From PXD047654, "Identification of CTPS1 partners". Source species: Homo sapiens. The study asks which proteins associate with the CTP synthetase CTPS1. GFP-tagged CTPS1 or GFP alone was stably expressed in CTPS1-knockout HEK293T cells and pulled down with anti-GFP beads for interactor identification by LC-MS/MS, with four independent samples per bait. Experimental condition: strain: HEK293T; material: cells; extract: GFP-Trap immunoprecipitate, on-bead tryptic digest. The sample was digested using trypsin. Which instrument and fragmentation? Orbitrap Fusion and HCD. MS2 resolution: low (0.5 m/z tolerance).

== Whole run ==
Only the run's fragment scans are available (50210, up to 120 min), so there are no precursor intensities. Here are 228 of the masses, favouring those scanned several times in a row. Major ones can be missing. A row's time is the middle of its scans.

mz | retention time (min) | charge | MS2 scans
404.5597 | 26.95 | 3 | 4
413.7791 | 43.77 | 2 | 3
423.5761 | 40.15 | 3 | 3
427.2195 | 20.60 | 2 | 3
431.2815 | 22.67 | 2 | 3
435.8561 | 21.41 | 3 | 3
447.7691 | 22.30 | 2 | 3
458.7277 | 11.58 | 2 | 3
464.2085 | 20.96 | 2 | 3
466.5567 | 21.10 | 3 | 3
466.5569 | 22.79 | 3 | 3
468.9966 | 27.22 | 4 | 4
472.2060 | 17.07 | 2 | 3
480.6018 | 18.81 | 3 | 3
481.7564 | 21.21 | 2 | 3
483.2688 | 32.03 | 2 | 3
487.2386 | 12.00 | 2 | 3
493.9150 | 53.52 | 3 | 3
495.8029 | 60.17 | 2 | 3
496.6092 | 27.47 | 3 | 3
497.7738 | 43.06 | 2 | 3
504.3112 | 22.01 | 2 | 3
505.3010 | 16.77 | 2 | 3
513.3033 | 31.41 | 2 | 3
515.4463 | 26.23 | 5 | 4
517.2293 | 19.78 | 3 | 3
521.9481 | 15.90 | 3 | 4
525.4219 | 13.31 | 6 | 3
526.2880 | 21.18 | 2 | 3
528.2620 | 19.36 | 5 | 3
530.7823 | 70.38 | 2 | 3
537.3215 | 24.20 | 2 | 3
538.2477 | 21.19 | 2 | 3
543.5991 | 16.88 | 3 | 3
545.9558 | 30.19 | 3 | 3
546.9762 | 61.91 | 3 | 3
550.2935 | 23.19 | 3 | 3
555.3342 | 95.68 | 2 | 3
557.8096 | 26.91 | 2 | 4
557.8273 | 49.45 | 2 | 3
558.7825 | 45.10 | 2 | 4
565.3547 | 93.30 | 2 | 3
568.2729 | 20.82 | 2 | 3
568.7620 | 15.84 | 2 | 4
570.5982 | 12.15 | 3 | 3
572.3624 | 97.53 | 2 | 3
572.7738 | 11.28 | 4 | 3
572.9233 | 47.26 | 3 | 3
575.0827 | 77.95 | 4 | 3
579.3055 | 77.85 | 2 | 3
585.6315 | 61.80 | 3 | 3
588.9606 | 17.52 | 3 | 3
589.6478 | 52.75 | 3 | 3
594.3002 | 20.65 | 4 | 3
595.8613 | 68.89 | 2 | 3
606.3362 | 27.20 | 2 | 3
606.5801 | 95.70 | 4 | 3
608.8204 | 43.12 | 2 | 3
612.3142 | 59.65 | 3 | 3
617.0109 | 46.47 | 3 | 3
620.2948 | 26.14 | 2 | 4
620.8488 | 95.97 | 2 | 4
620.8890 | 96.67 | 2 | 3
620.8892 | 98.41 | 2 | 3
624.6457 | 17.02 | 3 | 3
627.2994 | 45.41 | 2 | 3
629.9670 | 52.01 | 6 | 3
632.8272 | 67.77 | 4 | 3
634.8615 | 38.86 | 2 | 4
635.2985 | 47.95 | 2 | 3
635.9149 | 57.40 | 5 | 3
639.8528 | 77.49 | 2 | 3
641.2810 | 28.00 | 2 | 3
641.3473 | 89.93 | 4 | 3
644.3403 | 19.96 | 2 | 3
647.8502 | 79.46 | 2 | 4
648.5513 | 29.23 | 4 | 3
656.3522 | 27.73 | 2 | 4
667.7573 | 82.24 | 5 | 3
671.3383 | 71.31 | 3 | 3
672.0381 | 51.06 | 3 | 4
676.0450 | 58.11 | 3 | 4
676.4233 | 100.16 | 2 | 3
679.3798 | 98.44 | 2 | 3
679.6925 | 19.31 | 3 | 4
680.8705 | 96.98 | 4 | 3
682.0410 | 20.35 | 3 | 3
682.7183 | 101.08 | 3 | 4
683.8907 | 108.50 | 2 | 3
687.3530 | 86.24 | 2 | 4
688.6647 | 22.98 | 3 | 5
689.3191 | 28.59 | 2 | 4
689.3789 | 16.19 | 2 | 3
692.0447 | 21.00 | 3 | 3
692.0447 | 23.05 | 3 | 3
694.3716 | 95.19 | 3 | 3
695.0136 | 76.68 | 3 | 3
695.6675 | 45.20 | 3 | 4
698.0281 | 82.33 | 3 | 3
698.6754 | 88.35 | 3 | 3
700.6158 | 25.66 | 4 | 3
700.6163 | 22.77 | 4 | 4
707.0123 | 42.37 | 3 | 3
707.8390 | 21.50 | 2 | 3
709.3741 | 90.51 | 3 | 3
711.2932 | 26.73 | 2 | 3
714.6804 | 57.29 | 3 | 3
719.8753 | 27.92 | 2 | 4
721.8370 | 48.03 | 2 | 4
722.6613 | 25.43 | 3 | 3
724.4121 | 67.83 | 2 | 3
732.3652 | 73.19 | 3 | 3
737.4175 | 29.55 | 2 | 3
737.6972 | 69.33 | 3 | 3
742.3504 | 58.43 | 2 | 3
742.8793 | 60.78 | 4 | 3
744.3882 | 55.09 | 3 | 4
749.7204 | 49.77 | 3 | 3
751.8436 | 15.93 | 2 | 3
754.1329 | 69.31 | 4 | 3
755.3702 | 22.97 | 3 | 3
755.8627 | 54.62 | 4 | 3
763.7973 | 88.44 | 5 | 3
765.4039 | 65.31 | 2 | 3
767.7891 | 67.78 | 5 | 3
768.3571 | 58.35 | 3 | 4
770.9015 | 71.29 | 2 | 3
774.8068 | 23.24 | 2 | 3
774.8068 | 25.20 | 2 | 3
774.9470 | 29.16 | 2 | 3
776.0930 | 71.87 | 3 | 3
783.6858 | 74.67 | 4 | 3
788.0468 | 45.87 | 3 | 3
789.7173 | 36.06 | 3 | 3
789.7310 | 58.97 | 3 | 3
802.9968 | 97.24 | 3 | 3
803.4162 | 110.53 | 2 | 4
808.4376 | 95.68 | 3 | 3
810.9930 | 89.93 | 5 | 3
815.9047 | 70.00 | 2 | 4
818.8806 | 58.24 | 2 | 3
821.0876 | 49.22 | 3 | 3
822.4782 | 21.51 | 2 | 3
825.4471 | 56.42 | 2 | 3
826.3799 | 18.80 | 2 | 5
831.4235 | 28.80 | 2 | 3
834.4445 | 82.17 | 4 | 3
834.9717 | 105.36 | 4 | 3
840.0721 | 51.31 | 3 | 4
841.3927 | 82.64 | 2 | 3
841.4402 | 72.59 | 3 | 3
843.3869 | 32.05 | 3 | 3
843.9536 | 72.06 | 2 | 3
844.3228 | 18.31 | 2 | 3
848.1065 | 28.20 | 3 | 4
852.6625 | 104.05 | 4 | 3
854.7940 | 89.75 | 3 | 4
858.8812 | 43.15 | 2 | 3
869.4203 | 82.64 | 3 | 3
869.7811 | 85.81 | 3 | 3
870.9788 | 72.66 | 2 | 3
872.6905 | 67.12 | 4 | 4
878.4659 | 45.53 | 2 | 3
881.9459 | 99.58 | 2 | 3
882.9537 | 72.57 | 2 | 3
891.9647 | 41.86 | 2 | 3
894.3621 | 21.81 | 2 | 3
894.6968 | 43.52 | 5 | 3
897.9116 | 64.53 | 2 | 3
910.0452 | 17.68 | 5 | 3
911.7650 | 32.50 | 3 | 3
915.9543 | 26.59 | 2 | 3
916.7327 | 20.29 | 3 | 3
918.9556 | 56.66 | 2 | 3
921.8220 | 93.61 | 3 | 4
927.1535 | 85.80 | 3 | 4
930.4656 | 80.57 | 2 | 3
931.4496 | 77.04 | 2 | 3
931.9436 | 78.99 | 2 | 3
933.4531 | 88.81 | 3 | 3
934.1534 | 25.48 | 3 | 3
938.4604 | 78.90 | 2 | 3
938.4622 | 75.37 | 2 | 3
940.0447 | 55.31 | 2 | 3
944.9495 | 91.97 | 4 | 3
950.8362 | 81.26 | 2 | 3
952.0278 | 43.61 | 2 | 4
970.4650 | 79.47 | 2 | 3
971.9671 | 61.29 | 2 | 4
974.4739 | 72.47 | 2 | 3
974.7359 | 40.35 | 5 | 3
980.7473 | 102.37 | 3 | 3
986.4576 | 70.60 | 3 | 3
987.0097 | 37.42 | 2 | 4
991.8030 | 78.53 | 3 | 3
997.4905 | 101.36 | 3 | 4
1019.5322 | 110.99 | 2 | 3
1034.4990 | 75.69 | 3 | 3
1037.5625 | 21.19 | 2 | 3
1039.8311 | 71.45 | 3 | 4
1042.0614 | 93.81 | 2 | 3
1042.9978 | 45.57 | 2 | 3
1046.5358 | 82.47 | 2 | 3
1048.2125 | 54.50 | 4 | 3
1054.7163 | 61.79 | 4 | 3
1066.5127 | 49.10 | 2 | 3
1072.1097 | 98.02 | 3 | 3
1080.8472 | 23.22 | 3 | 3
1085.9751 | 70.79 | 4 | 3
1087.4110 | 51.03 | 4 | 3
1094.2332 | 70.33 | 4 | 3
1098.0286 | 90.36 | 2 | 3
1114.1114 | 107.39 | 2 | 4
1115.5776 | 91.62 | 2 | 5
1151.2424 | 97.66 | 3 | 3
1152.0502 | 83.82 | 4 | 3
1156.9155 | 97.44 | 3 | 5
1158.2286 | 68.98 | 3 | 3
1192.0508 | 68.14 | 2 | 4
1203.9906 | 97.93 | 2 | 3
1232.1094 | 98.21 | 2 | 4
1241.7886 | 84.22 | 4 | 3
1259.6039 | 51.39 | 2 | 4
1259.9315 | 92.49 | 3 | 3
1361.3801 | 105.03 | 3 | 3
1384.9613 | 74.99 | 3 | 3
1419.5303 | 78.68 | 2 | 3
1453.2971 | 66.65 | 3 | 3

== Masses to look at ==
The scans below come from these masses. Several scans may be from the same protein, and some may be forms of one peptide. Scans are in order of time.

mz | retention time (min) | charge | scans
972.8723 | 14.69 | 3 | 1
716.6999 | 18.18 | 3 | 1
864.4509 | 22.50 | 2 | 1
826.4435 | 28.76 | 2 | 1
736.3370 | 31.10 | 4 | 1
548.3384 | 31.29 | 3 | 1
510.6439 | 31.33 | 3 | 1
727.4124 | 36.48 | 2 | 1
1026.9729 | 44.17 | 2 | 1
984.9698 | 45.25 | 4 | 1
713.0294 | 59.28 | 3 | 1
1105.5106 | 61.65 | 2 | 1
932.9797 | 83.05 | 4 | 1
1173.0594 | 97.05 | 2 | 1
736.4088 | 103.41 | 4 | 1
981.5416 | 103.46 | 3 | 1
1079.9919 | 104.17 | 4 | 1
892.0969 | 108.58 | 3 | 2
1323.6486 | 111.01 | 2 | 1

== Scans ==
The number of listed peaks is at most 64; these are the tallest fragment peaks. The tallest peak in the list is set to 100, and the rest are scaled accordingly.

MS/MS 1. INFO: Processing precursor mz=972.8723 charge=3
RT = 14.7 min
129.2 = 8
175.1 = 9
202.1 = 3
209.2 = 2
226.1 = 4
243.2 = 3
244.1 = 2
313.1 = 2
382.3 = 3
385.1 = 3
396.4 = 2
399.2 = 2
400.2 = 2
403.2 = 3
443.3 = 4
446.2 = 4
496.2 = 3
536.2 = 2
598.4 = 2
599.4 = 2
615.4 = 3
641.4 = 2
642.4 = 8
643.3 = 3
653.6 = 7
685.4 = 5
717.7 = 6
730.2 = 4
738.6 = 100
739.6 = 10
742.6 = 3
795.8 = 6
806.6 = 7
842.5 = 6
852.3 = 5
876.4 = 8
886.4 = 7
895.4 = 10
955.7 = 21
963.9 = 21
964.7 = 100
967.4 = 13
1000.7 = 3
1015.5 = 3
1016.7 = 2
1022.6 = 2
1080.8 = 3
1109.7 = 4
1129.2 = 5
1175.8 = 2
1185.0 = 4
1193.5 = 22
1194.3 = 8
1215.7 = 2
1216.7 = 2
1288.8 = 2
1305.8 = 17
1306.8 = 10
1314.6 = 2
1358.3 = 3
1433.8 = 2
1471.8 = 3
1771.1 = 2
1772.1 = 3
Putative peptide: NSSNKPAVTTKSPAVKPAAAPKQPVGGGQK selected as M+1
Certainty: 0.20
Also possible: NSSNKPAVTTKSPAVKPAAAPKQ[Deamidated]PVGGGQK (0.10)
Deamidation and a 13C precursor both add about 1 Da.
Fragment assignments for the leading candidate: 446.2 y5, 642.4 y7, 1305.8 y14, 653.6 y14²⁺, 1433.8 y15, 717.7 y15²⁺, 1193.5 y25²⁺, 876.4 y27³⁺, 202.1 b2, 403.2 b4, 1215.7 b12, 129.2 y1-H2O, 385.1 b4-H2O, 643.3 y7 M+1, 1216.7 b12 M+1, 1306.8 y14 M+1

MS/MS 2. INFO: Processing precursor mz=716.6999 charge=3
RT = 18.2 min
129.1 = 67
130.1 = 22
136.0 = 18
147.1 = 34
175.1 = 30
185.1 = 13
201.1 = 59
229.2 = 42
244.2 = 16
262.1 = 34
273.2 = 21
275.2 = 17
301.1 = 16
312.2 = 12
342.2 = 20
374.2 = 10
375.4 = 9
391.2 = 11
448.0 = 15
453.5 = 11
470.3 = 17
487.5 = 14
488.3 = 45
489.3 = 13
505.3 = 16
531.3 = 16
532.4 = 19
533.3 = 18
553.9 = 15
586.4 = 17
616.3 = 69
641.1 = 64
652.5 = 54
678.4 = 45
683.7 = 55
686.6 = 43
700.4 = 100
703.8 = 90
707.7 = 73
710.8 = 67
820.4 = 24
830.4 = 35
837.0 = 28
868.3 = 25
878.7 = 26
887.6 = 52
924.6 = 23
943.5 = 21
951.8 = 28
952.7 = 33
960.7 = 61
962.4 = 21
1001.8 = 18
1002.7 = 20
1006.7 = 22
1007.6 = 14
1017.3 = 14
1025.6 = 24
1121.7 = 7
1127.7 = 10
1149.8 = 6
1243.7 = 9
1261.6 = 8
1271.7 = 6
Putative peptide: GCNVNKLNYPPFTPDILDK
Certainty: 0.99
Fragment assignments: 147.1 y1, 262.1 y2, 700.4 y6, 275.2 b3, 374.2 b4, 616.3 b6, 887.6 b16²⁺, 1001.8 b18²⁺, 129.1 y1-H2O, 244.2 y2-H2O, 470.3 y4-H2O, 488.3 y4 or b5, 136.0 immonium Y

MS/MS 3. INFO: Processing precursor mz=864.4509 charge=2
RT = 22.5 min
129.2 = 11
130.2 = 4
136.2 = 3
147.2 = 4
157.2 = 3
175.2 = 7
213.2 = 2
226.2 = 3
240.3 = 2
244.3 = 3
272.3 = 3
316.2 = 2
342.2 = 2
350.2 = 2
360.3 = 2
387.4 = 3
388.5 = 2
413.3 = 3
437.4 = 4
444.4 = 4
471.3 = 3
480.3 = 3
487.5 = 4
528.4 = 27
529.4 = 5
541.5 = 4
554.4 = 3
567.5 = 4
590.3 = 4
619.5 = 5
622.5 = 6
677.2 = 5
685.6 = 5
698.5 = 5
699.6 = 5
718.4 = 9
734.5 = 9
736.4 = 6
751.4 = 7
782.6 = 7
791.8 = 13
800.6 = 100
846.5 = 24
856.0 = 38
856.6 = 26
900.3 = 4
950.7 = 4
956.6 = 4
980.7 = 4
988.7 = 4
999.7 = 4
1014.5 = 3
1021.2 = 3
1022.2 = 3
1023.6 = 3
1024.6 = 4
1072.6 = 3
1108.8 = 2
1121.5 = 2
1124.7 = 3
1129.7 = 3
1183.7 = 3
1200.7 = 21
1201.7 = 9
Putative peptide: no confident match

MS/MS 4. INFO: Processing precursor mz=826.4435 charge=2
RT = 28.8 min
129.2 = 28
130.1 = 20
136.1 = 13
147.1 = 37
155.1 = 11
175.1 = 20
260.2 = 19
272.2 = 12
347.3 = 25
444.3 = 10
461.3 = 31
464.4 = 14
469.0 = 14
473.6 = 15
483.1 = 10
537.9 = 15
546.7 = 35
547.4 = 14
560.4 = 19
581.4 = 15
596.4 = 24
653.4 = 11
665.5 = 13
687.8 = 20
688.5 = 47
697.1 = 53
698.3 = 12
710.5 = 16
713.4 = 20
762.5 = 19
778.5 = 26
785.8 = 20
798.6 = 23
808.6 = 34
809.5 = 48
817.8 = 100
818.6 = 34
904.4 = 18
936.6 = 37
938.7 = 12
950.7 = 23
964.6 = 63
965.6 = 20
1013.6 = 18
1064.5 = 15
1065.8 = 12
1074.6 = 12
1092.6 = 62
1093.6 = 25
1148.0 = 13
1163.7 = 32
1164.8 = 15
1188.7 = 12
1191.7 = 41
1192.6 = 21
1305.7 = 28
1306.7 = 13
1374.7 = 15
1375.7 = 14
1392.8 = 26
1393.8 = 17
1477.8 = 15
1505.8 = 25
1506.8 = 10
Putative peptide: GSYRGGSISVQVNSIK
Certainty: 0.99
Fragment assignments: 147.1 y1, 260.2 y2, 347.3 y3, 461.3 y4, 560.4 y5, 688.5 y6, 1188.7 y12, 464.4 b4, 778.5 b8, 964.6 b10, 1092.6 b11, 1191.7 b12, 596.4 b12²⁺, 1305.7 b13, 653.4 b13²⁺, 1392.8 b14, 697.1 b14²⁺, 1505.8 b15, 129.2 y1-H2O, 444.3 y4-NH3, 1374.7 b14-H2O, 1477.8 a15, 537.9 y10²⁺ or b11-H2O²⁺, 1074.6 y10 or b11-H2O, 817.8 precursor-H2O²⁺, 136.1 immonium Y, 965.6 b10 M+1, 1093.6 b11 M+1, 1192.6 b12 M+1, 1306.7 b13 M+1, 1393.8 b14 M+1, 1506.8 b15 M+1

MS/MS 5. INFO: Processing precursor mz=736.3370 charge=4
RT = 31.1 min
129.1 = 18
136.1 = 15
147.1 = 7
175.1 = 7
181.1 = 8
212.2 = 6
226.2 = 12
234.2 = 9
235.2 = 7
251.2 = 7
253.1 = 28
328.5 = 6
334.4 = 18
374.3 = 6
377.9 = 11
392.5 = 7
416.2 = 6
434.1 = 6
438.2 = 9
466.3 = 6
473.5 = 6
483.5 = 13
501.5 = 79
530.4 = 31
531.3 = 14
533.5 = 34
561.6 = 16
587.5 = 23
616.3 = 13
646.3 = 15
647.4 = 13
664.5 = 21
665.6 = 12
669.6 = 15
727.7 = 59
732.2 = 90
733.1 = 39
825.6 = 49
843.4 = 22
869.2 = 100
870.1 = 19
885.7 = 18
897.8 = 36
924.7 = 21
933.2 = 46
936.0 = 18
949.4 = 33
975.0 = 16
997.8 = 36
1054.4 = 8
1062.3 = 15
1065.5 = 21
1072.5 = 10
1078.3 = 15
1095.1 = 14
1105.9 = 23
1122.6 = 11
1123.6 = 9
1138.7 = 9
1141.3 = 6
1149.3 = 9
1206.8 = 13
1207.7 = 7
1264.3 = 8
Putative peptide: HDYDDSSEEQSAEIRGQLQSHGVQAR
Certainty: 0.99
Fragment assignments: 175.1 y1, 374.3 y3, 473.5 y4, 530.4 y5, 334.4 y6²⁺, 377.9 y7²⁺, 825.6 y15²⁺, 869.2 y16²⁺, 933.2 y17²⁺, 997.8 y18²⁺, 1062.3 y19²⁺, 1105.9 y20²⁺, 1149.3 y21²⁺, 1206.8 y22²⁺, 1264.3 y23²⁺, 843.4 y23³⁺, 897.8 y24³⁺, 936.0 y25³⁺, 253.1 b2, 416.2 b3, 646.3 b5, 949.4 b8, 1078.3 b9, 1095.1 b19²⁺, 1138.7 b20²⁺, 732.2 precursor-H2O⁴⁺, 136.1 immonium Y

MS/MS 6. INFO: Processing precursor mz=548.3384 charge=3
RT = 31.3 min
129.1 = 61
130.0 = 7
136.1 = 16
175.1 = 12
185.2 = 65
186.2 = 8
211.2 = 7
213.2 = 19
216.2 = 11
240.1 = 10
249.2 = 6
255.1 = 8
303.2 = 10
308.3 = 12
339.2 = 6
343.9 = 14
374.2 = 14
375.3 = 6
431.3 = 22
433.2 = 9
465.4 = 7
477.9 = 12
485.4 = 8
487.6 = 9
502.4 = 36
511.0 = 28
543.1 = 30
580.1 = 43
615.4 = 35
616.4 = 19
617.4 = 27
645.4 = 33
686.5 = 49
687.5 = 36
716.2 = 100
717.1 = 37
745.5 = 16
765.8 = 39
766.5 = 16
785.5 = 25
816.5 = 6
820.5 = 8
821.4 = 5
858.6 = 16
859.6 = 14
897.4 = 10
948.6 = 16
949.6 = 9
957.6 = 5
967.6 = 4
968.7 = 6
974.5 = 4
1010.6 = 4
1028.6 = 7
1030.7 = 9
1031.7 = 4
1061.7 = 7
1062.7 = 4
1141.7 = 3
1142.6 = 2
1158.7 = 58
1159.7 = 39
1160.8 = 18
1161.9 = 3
Putative peptide: IVGSKPLYVALAQRK
Certainty: 0.99
Fragment assignments: 303.2 y2, 431.3 y3, 216.2 y3²⁺, 502.4 y4, 615.4 y5, 308.3 y5²⁺, 686.5 y6, 343.9 y6²⁺, 785.5 y7, 948.6 y8, 1061.7 y9, 1158.7 y10, 580.1 y10²⁺, 716.2 y13²⁺, 477.9 y13³⁺, 765.8 y14²⁺, 511.0 y14³⁺, 213.2 b2, 485.4 b5, 858.6 b8, 957.6 b9, 1028.6 b10, 1141.7 b11, 129.1 y1-H2O, 1010.6 b10-H2O, 185.2 a2, 136.1 immonium Y, 949.6 y8 M+1, 1062.7 y9 M+1, 1142.6 b11 M+1, 1159.7 y10 M+1

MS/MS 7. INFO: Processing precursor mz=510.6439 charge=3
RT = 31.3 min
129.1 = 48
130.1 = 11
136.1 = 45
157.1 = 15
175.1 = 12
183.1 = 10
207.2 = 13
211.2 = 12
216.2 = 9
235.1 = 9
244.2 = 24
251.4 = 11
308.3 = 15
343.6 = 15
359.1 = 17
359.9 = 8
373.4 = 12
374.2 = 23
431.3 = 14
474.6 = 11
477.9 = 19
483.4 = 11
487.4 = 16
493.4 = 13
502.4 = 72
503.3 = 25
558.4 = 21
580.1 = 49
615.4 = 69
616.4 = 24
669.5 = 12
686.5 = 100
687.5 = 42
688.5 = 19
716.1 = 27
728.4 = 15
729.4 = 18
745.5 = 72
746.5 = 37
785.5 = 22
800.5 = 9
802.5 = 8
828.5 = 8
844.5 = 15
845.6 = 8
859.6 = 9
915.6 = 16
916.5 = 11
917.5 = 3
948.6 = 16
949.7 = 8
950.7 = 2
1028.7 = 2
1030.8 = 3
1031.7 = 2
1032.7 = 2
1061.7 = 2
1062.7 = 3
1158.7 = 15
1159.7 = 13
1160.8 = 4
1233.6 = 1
Against scan 6, this peptide measures about 113.08 Da lighter. The peaks in common include scan 6's y6, y7, y8, y9, y10, y10²⁺, y13²⁺ and y13³⁺. Moved by the same mass: that scan's b8 to 745.5 (b7 here), b9 to 844.5 (b8 here), b10 to 915.6 (b9 here), b11 to 1028.7 (b10 here).
Putative peptide: VGSKPLYVALAQRK
Certainty: 0.99
Fragment assignments: 431.3 y3, 502.4 y4, 615.4 y5, 308.3 y5²⁺, 686.5 y6, 785.5 y7, 948.6 y8, 1061.7 y9, 1158.7 y10, 580.1 y10²⁺, 716.1 y13²⁺, 477.9 y13³⁺, 157.1 b2, 244.2 b3, 235.1 b5²⁺, 745.5 b7, 373.4 b7²⁺, 844.5 b8, 915.6 b9, 1028.7 b10, 669.5 y6-NH3, 728.4 b7-NH3, 129.1 a2 or y1-H2O, 216.2 a3 or y3²⁺, 136.1 immonium Y, 503.3 y4 M+1, 616.4 y5 M+1, 746.5 b7 M+1, 845.6 b8 M+1, 916.5 b9 M+1, 949.7 y8 M+1, 1159.7 y10 M+1

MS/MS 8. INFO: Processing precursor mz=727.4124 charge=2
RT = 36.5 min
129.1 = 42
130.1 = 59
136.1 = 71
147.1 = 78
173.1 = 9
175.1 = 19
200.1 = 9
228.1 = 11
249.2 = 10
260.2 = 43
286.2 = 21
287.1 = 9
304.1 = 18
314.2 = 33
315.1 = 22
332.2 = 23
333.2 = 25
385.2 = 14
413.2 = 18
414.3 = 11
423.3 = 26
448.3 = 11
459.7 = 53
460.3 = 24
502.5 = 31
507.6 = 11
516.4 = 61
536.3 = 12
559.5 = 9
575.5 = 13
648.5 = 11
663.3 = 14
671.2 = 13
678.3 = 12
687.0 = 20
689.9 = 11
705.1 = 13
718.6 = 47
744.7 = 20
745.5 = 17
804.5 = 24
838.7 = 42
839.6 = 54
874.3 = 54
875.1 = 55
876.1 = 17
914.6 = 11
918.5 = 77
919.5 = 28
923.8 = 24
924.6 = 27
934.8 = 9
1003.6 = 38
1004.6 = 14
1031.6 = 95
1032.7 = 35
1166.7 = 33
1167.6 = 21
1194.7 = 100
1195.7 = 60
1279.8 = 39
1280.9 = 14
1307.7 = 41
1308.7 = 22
Putative peptide: ISRYQGVNLYIK
Certainty: 0.99
Fragment assignments: 147.1 y1, 260.2 y2, 423.3 y3, 536.3 y4, 671.2 y11²⁺, 648.5 b5, 804.5 b7, 918.5 b8, 1031.6 b9, 516.4 b9²⁺, 1194.7 b10, 1307.7 b11, 129.1 y1-H2O, 130.1 y1-NH3, 173.1 a2, 718.6 precursor-H2O²⁺, 136.1 immonium Y, 919.5 b8 M+1, 1032.7 b9 M+1, 1195.7 b10 M+1, 1308.7 b11 M+1

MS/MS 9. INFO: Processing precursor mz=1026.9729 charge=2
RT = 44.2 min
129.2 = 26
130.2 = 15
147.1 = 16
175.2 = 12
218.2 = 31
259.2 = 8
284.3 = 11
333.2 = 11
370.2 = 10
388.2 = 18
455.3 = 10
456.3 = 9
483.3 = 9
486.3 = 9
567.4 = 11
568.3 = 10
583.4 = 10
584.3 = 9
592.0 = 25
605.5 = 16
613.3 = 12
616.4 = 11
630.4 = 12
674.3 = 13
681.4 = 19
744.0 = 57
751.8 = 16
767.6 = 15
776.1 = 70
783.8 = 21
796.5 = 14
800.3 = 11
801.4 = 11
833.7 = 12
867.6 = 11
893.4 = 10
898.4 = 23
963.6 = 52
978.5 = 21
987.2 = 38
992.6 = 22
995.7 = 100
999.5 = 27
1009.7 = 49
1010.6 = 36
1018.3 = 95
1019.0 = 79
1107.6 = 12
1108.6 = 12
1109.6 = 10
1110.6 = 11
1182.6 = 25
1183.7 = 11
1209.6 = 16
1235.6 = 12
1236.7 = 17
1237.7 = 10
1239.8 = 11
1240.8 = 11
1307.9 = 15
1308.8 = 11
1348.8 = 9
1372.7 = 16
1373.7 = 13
Putative peptide: EEEIEVDSRVADNSFDAK
Certainty: 0.99
Fragment assignments: 147.1 y1, 218.2 y2, 333.2 y3, 567.4 y5, 681.4 y6, 796.5 y7, 867.6 y8, 1209.6 y11, 605.5 y11²⁺, 833.7 y15²⁺, 259.2 b2, 388.2 b3, 630.4 b5, 1372.7 b12, 744.0 b13²⁺, 129.2 y1-H2O, 370.2 b3-H2O, 483.3 b4-H2O, 1018.3 precursor-H2O²⁺, 1373.7 b12 M+1

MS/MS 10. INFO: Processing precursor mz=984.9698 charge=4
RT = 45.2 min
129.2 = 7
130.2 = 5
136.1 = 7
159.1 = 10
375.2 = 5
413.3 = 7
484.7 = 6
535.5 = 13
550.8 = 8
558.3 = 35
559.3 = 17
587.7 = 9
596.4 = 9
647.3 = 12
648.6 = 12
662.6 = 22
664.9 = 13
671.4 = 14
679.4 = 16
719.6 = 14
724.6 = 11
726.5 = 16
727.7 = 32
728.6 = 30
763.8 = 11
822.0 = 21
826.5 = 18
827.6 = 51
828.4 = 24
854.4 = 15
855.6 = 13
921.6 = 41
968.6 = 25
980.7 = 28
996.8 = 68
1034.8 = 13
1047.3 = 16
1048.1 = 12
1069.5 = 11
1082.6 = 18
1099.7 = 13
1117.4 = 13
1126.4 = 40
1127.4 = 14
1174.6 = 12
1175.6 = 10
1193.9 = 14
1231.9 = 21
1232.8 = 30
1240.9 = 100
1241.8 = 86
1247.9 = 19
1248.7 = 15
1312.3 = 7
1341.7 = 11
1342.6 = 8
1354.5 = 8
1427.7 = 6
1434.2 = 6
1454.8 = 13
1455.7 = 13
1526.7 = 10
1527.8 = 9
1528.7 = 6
Putative peptide: RGWGTPAQNTGTNLPSVEWN[Deamidated]KLPSNQHSNDSANGNGK selected as M+2
Certainty: 0.65
Also possible: RGWGTPAQNTGTNLPSVEWNKLPSN[Deamidated]QHSNDSANGNGK selected as M+2 (0.05); RGWGTPAQNTGTNLPSVEWNKLPSNQHSNDSAN[Deamidated]GNGK selected as M+2 (0.05)
Fragment assignments for the leading candidate: 375.2 y4, 647.3 y7, 550.8 y11²⁺, 1526.7 y15, 763.8 y15²⁺, 1099.7 y20²⁺, 1240.9 y23²⁺, 558.3 b5, 726.5 b7, 854.4 b8, 968.6 b9, 484.7 b9²⁺, 1069.5 b10, 535.5 b10²⁺, 1341.7 b13, 671.4 b13²⁺, 1454.8 b14, 1082.6 y11-H2O, 826.5 a8, 727.7 b14²⁺ or y20-H2O³⁺, 159.1 immonium W, 559.3 b5 M+1, 1455.7 b14 M+1, 1527.8 y15 M+1

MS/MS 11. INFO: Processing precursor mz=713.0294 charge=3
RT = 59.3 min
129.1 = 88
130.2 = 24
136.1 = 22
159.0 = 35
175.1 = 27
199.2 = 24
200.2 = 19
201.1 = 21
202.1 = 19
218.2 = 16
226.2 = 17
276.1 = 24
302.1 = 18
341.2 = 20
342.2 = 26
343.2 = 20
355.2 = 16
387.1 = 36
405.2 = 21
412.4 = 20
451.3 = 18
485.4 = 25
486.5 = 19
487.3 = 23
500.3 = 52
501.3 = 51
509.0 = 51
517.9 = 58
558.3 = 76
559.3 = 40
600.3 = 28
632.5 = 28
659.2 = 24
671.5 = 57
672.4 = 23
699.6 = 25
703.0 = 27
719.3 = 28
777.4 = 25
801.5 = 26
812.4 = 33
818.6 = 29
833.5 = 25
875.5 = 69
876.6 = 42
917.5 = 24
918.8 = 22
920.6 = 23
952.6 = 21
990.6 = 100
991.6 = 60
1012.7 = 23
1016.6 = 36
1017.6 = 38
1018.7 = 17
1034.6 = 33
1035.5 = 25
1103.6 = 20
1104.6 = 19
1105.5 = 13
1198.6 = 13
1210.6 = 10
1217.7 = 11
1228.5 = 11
Putative peptide: KFKENDASNIDGFLGPWAK
Certainty: 0.99
Fragment assignments: 218.2 y2, 501.3 y4, 558.3 y5, 671.5 y6, 818.6 y7, 875.5 y8, 990.6 y9, 1103.6 y10, 1217.7 y11, 276.1 b2, 833.5 b7, 920.6 b8, 1034.6 b9, 517.9 b9²⁺, 129.1 y1-H2O, 801.5 y7-NH3, 509.0 b9-H2O²⁺, 159.0 immonium W, 672.4 y6 M+1, 876.6 y8 M+1, 991.6 y9 M+1, 1035.5 b9 M+1

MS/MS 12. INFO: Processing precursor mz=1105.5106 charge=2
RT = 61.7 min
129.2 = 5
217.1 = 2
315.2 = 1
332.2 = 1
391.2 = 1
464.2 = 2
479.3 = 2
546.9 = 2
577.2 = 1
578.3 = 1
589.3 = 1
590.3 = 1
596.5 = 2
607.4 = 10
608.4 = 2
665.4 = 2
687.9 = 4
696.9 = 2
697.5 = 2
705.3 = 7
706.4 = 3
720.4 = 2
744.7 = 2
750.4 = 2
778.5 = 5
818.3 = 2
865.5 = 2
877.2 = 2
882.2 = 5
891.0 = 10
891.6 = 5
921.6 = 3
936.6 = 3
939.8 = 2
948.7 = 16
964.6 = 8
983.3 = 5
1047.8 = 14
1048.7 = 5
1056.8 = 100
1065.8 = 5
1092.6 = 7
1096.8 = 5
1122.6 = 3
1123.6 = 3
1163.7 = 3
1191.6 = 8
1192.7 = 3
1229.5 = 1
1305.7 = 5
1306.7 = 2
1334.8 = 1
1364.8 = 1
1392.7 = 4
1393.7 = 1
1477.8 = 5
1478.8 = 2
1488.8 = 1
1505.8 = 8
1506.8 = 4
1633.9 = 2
Relative to scan 4, the neutral mass is about 558.13 Da heavier. Shared peaks include that scan's b10, b11, b12, b12²⁺, b13, b14, b14²⁺ and b15. Shifted by that mass: scan 4's y1 to 705.3 (y5 here), y2 to 818.3 (y6 here).
Putative peptide: GSYRGGSISVQVNSIKFDS[Phospho]E
Certainty: 0.98
Fragment assignments: 315.2 y2, 577.2 y4, 705.3 y5, 818.3 y6, 578.3 b6, 778.5 b8, 865.5 b9, 964.6 b10, 1092.6 b11, 1191.6 b12, 596.5 b12²⁺, 1305.7 b13, 1392.7 b14, 696.9 b14²⁺, 1505.8 b15, 1633.9 b16, 891.0 b17²⁺, 948.7 b18²⁺, 217.1 y2-H3PO4, 332.2 y3-H3PO4, 479.3 y4-H3PO4, 607.4 y5-H3PO4, 720.4 y6-H3PO4, 921.6 y8-H3PO4, 1334.8 y12-H3PO4, 1488.8 b15-NH3, 750.4 a8, 936.6 a10, 1163.7 a12, 1477.8 a15, 1056.8 precursor-H3PO4²⁺, 1096.8 precursor-H2O²⁺, 608.4 y5-H3PO4 M+1, 706.4 y5 M+1, 1192.7 b12 M+1, 1306.7 b13 M+1, 1393.7 b14 M+1, 1506.8 b15 M+1

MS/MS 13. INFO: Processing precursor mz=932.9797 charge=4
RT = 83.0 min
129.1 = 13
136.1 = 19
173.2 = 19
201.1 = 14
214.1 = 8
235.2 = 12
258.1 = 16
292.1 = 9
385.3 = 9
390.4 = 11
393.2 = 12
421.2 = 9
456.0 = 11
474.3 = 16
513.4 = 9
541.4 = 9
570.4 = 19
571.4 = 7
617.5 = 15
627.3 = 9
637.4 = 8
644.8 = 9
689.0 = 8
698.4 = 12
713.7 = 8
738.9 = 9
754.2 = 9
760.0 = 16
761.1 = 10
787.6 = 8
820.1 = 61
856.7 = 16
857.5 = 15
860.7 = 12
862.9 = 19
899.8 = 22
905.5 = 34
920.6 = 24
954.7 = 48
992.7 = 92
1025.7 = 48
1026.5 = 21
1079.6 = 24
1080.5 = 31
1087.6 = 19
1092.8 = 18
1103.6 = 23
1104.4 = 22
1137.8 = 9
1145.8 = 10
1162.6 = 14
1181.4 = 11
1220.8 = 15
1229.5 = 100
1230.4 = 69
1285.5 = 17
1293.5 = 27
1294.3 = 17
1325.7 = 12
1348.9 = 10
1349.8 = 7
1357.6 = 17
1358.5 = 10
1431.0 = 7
Putative peptide: SLGYAYVNFQQPADAERALDTMNFDVIKGKPIR selected as M+1
Certainty: 0.98
Fragment assignments: 385.3 y3, 513.4 y4, 570.4 y5, 698.4 y6, 456.0 y8²⁺, 1025.7 y9, 760.0 y13²⁺, 1087.6 y19²⁺, 787.6 y21³⁺, 1229.5 y22²⁺, 820.1 y22³⁺, 1293.5 y23²⁺, 1357.6 y24²⁺, 905.5 y24³⁺, 1431.0 y25²⁺, 1103.6 y29³⁺, 201.1 b2, 258.1 b3, 421.2 b4, 754.2 b7, 474.3 b5-H2O, 637.4 b6-H2O, 173.2 a2, 393.2 a4, 136.1 immonium Y, 571.4 y5 M+1, 1026.5 y9 M+1

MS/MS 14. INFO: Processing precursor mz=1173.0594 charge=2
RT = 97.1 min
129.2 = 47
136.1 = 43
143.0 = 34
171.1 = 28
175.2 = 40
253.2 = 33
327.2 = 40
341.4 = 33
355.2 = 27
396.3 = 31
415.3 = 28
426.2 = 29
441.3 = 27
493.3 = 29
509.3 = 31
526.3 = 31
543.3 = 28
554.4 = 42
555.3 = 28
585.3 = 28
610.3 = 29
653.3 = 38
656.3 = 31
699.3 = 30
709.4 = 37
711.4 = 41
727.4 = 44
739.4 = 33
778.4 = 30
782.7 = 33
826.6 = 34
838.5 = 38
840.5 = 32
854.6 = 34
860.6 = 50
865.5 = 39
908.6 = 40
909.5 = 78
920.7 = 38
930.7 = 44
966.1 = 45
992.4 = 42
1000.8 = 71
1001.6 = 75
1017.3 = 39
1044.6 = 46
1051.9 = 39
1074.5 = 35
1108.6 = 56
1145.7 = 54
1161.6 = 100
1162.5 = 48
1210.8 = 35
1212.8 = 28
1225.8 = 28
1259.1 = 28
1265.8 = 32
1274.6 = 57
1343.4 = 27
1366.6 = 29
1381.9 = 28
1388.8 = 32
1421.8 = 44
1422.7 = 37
Putative peptide: GISSPSPINAFLSVDHLGGGGESM[Oxidation]
Certainty: 0.99
Fragment assignments: 253.2 y2, 610.3 y7, 860.6 y9, 1074.5 y11, 1161.6 y12, 1274.6 y13, 1421.8 y14, 1044.6 y21²⁺, 171.1 b2, 739.4 b8, 327.2 b4-H2O, 1162.5 y12 M+1, 1422.7 y14 M+1

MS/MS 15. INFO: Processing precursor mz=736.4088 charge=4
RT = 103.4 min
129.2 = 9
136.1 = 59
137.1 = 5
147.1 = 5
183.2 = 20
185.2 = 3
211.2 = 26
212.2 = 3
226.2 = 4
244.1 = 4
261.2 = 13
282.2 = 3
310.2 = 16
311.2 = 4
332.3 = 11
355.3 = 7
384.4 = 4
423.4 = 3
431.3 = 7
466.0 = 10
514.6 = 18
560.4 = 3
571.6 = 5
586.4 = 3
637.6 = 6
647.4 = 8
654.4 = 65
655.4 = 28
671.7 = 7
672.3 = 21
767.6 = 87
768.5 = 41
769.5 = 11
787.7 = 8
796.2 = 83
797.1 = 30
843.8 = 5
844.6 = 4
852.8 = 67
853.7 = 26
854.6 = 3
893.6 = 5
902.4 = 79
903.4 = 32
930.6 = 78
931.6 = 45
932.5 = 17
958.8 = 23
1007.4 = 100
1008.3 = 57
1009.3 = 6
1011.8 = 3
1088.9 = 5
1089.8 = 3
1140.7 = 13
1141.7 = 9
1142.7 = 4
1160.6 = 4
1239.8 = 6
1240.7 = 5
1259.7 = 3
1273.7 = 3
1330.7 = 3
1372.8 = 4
Putative peptide: RVVPSDLYPLVLGFLRDNQLSEVANK
Certainty: 0.99
Fragment assignments: 147.1 y1, 261.2 y2, 332.3 y3, 431.3 y4, 560.4 y5, 647.4 y6, 1273.7 y11, 796.2 y14²⁺, 852.8 y15²⁺, 902.4 y16²⁺, 958.8 y17²⁺, 1007.4 y18²⁺, 1088.9 y19²⁺, 355.3 b3, 654.4 b6, 384.4 b7²⁺, 930.6 b8, 466.0 b8²⁺, 514.6 b9²⁺, 1140.7 b10, 1239.8 b11, 244.1 y2-NH3, 129.2 a1 or y1-H2O, 767.6 y13²⁺ or b7, 136.1 immonium Y, 655.4 b6 M+1, 931.6 b8 M+1, 1141.7 b10 M+1, 1240.7 b11 M+1

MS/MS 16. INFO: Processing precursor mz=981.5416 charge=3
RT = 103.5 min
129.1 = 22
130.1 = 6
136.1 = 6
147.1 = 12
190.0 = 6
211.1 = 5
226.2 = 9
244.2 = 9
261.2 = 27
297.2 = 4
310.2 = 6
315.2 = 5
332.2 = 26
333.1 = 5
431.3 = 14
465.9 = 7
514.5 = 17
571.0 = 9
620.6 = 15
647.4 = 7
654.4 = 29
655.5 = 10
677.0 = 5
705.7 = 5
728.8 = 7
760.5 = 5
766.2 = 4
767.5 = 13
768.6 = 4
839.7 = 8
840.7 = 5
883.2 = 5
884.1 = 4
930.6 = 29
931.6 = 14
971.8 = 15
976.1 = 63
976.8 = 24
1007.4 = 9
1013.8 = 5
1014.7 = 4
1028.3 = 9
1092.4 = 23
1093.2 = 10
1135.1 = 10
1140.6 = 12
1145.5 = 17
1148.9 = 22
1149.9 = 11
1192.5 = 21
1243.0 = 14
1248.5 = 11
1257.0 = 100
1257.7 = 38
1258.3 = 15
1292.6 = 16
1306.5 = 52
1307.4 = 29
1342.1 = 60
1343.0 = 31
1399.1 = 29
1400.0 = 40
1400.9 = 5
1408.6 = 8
The same neutral mass as scan 15, in a different charge state and at about the same time. Shared peaks include scan 15's b9²⁺, b10, y1, y2, y3, y4, y6 and y18²⁺.
Putative peptide: RVVPSDLYPLVLGFLRDNQLSEVANK
Certainty: 0.99
Fragment assignments: 147.1 y1, 261.2 y2, 332.2 y3, 431.3 y4, 647.4 y6, 760.5 y7, 1007.4 y18²⁺, 1145.5 y20²⁺, 654.4 b6, 930.6 b8, 465.9 b8²⁺, 514.5 b9²⁺, 1140.6 b10, 571.0 b10²⁺, 620.6 b11²⁺, 677.0 b12²⁺, 705.7 b13²⁺, 1028.3 b18²⁺, 1092.4 b19²⁺, 1148.9 b20²⁺, 766.2 b20³⁺, 1192.5 b21²⁺, 1257.0 b22²⁺, 1306.5 b23²⁺, 1342.1 b24²⁺, 1399.1 b25²⁺, 244.2 y2-NH3, 315.2 y3-NH3, 767.5 b7 or y13²⁺, 136.1 immonium Y, 655.5 b6 M+1, 931.6 b8 M+1

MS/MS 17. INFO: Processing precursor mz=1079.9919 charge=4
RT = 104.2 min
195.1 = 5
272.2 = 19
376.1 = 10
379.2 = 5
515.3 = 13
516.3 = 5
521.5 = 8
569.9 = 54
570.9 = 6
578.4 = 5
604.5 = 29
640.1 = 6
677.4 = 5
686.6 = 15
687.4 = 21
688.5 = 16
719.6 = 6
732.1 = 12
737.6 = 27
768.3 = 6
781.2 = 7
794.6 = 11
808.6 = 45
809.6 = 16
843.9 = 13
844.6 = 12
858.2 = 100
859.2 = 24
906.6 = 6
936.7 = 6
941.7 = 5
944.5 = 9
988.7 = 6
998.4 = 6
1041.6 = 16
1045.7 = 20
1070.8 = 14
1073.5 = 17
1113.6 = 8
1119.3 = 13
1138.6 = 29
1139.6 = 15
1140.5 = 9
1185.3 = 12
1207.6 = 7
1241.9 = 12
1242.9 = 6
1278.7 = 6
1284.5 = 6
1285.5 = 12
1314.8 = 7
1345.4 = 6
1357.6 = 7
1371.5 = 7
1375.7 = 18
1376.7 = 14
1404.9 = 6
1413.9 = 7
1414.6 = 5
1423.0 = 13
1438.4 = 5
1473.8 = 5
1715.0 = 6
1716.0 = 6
Putative peptide: HGAISSGFRLEESPFVPYDFMNSSTSPAS[Phospho]PPGSIGDGWPR
Certainty: 0.98
Fragment assignments: 272.2 y2, 515.3 y4, 687.4 y6, 944.5 y9, 1041.6 y10, 521.5 y10²⁺, 1138.6 y11, 569.9 y11²⁺, 737.6 y14²⁺, 781.2 y15²⁺, 195.1 b2, 578.4 b11²⁺, 686.6 b13²⁺, 808.6 b15²⁺, 1715.0 b16, 858.2 b16²⁺, 906.6 b17²⁺, 1045.7 b19²⁺, 1119.3 b20²⁺, 1241.9 b22²⁺, 1285.5 b23²⁺, 1423.0 b26²⁺, 1207.6 y12-H3PO4, 604.5 y12-H3PO4²⁺, 1278.7 y13-H3PO4, 640.1 y13-H3PO4²⁺, 1375.7 y14-H3PO4, 732.1 y15-H3PO4²⁺, 516.3 y4 M+1, 1139.6 y11 M+1

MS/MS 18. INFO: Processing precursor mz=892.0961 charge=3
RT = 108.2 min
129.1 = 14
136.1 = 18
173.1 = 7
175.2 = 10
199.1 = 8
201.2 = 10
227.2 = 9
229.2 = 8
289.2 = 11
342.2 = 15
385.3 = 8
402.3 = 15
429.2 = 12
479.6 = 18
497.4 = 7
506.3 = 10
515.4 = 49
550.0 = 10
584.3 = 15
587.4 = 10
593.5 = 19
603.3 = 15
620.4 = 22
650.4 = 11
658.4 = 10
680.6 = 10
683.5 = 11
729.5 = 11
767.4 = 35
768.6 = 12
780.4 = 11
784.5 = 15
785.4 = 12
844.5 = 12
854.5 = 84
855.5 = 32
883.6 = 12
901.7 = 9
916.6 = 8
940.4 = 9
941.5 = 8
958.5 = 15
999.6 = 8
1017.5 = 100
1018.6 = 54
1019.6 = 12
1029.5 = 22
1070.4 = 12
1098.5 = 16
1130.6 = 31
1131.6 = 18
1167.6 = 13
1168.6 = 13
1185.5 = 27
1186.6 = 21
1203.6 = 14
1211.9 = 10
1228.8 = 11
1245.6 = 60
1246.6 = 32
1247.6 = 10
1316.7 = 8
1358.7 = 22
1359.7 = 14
Putative peptide: ATGATQQDANASSLLDIYSFW[Dioxidation]LNR
Certainty: 0.90
Fragment assignments: 175.2 y1, 289.2 y2, 620.4 y4, 767.4 y5, 854.5 y6, 1017.5 y7, 1130.6 y8, 1245.6 y9, 1358.7 y10, 780.4 y12²⁺, 173.1 b2, 658.4 b7, 844.5 b9, 958.5 b10, 1029.5 b11, 515.4 b11²⁺, 1203.6 b13, 1316.7 b14, 603.3 y4-NH3, 940.4 b10-H2O, 550.0 b12-H2O²⁺, 1185.5 b13-H2O, 593.5 b13-H2O²⁺, 402.3 y3 or b5, 136.1 immonium Y, 768.6 y5 M+1, 855.5 y6 M+1, 1018.6 y7 M+1, 1131.6 y8 M+1, 1186.6 b13-H2O M+1, 1246.6 y9 M+1, 1359.7 y10 M+1

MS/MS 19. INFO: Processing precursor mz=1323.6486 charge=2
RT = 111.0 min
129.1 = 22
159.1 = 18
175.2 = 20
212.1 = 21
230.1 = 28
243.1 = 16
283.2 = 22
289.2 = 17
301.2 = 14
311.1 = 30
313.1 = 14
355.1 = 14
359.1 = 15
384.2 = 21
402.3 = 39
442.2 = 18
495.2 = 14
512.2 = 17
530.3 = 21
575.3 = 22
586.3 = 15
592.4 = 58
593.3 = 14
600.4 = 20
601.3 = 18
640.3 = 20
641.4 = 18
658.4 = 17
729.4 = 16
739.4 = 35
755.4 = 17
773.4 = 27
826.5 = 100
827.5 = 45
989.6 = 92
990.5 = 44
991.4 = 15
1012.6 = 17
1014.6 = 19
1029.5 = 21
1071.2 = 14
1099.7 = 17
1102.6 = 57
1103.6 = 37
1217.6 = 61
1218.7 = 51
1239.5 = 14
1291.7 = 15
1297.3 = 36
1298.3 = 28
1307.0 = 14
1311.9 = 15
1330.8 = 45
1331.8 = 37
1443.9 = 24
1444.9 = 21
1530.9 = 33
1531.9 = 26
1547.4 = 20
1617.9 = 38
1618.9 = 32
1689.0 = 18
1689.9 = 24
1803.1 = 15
Relative to scan 18, the neutral mass is about 27.98 Da lighter. The peaks in common include that scan's b7, b11, y1 and y2. Moved by the same mass: scan 18's y4 to 592.4, y5 to 739.4, y6 to 826.5, y7 to 989.6, y8 to 1102.6.
Putative peptide: ATGATQQDANASSLLDIYSFW[Trp->Kynurenin]LNR
Certainty: 0.85
Fragment assignments: 175.2 y1, 289.2 y2, 592.4 y4, 739.4 y5, 826.5 y6, 989.6 y7, 1102.6 y8, 1217.6 y9, 1330.8 y10, 1443.9 y11, 1530.9 y12, 1617.9 y13, 1689.0 y14, 1803.1 y15, 230.1 b3, 301.2 b4, 530.3 b6, 658.4 b7, 773.4 b8, 1029.5 b11, 575.3 y4-NH3, 212.1 b3-H2O, 283.2 b4-H2O, 384.2 b5-H2O, 512.2 b6-H2O, 640.3 b7-H2O, 755.4 b8-H2O, 1012.6 b11-NH3, 402.3 y3 or b5, 593.3 y4 M+1, 827.5 y6 M+1, 990.5 y7 M+1, 1103.6 y8 M+1, 1218.7 y9 M+1, 1331.8 y10 M+1, 1444.9 y11 M+1, 1531.9 y12 M+1, 1618.9 y13 M+1

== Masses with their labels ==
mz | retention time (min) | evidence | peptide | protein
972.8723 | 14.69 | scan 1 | NSSNKPAVTTKSPAVKPAAAPKQPVGGGQK selected as M+1 (only a guess) | NOLC1, if the peptide is right
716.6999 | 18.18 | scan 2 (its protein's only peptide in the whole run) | GCNVNKLNYPPFTPDILDK | SI (rests on one peptide)
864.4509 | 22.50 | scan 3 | unassigned | -
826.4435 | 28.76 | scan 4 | GSYRGGSISVQVNSIK | NOLC1
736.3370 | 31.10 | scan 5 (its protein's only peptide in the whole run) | HDYDDSSEEQSAEIRGQLQSHGVQAR | RBM10 (rests on one peptide)
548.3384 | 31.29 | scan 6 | IVGSKPLYVALAQRK | PABPC4
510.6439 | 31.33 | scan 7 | VGSKPLYVALAQRK | PABPC4
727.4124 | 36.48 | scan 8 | ISRYQGVNLYIK | PABPC4
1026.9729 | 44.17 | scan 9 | EEEIEVDSRVADNSFDAK | NOLC1
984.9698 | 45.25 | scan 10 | RGWGTPAQNTGTNLPSVEWN[Deamidated]KLPSNQHSNDSANGNGK selected as M+2 (uncertain) | TNRC6A, if the peptide is right
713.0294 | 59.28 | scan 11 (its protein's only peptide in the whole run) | KFKENDASNIDGFLGPWAK | CDC40 (rests on one peptide)
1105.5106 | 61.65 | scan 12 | GSYRGGSISVQVNSIKFDS[Phospho]E | NOLC1
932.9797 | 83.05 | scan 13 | SLGYAYVNFQQPADAERALDTMNFDVIKGKPIR selected as M+1 | PABPC4
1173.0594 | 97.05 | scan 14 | GISSPSPINAFLSVDHLGGGGESM[Oxidation] | TNRC6A
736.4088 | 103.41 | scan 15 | RVVPSDLYPLVLGFLRDNQLSEVANK | NOLC1
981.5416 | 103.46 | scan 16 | RVVPSDLYPLVLGFLRDNQLSEVANK | NOLC1
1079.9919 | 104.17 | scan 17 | HGAISSGFRLEESPFVPYDFMNSSTSPAS[Phospho]PPGSIGDGWPR | TNRC6A
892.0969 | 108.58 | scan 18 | ATGATQQDANASSLLDIYSFW[Dioxidation]LNR | a variant or close relative of NOLC1
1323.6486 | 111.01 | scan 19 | ATGATQQDANASSLLDIYSFW[Trp->Kynurenin]LNR | a variant or close relative of NOLC1

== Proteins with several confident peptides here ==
- Scans 4, 9, 12, 15, 16, 18 and 19: 5 peptides of Nucleolar and coiled-body phosphoprotein 1 (NOLC1, Q14978) or of its close relatives. Scan 1 may belong here too.
- Scans 6, 7, 8 and 13: 4 peptides of Polyadenylate-binding protein 4 (PABPC4, Q13310). These scans cover residues 51-83, 288-299 and 357-371 of its 644 residues.
- Scans 14 and 17: 2 peptides of Trinucleotide repeat-containing gene 6A protein (TNRC6A, Q8NDV7). These scans cover residues 1557-1596 and 1939-1962 of its 1962 residues. Scan 10 may belong here too.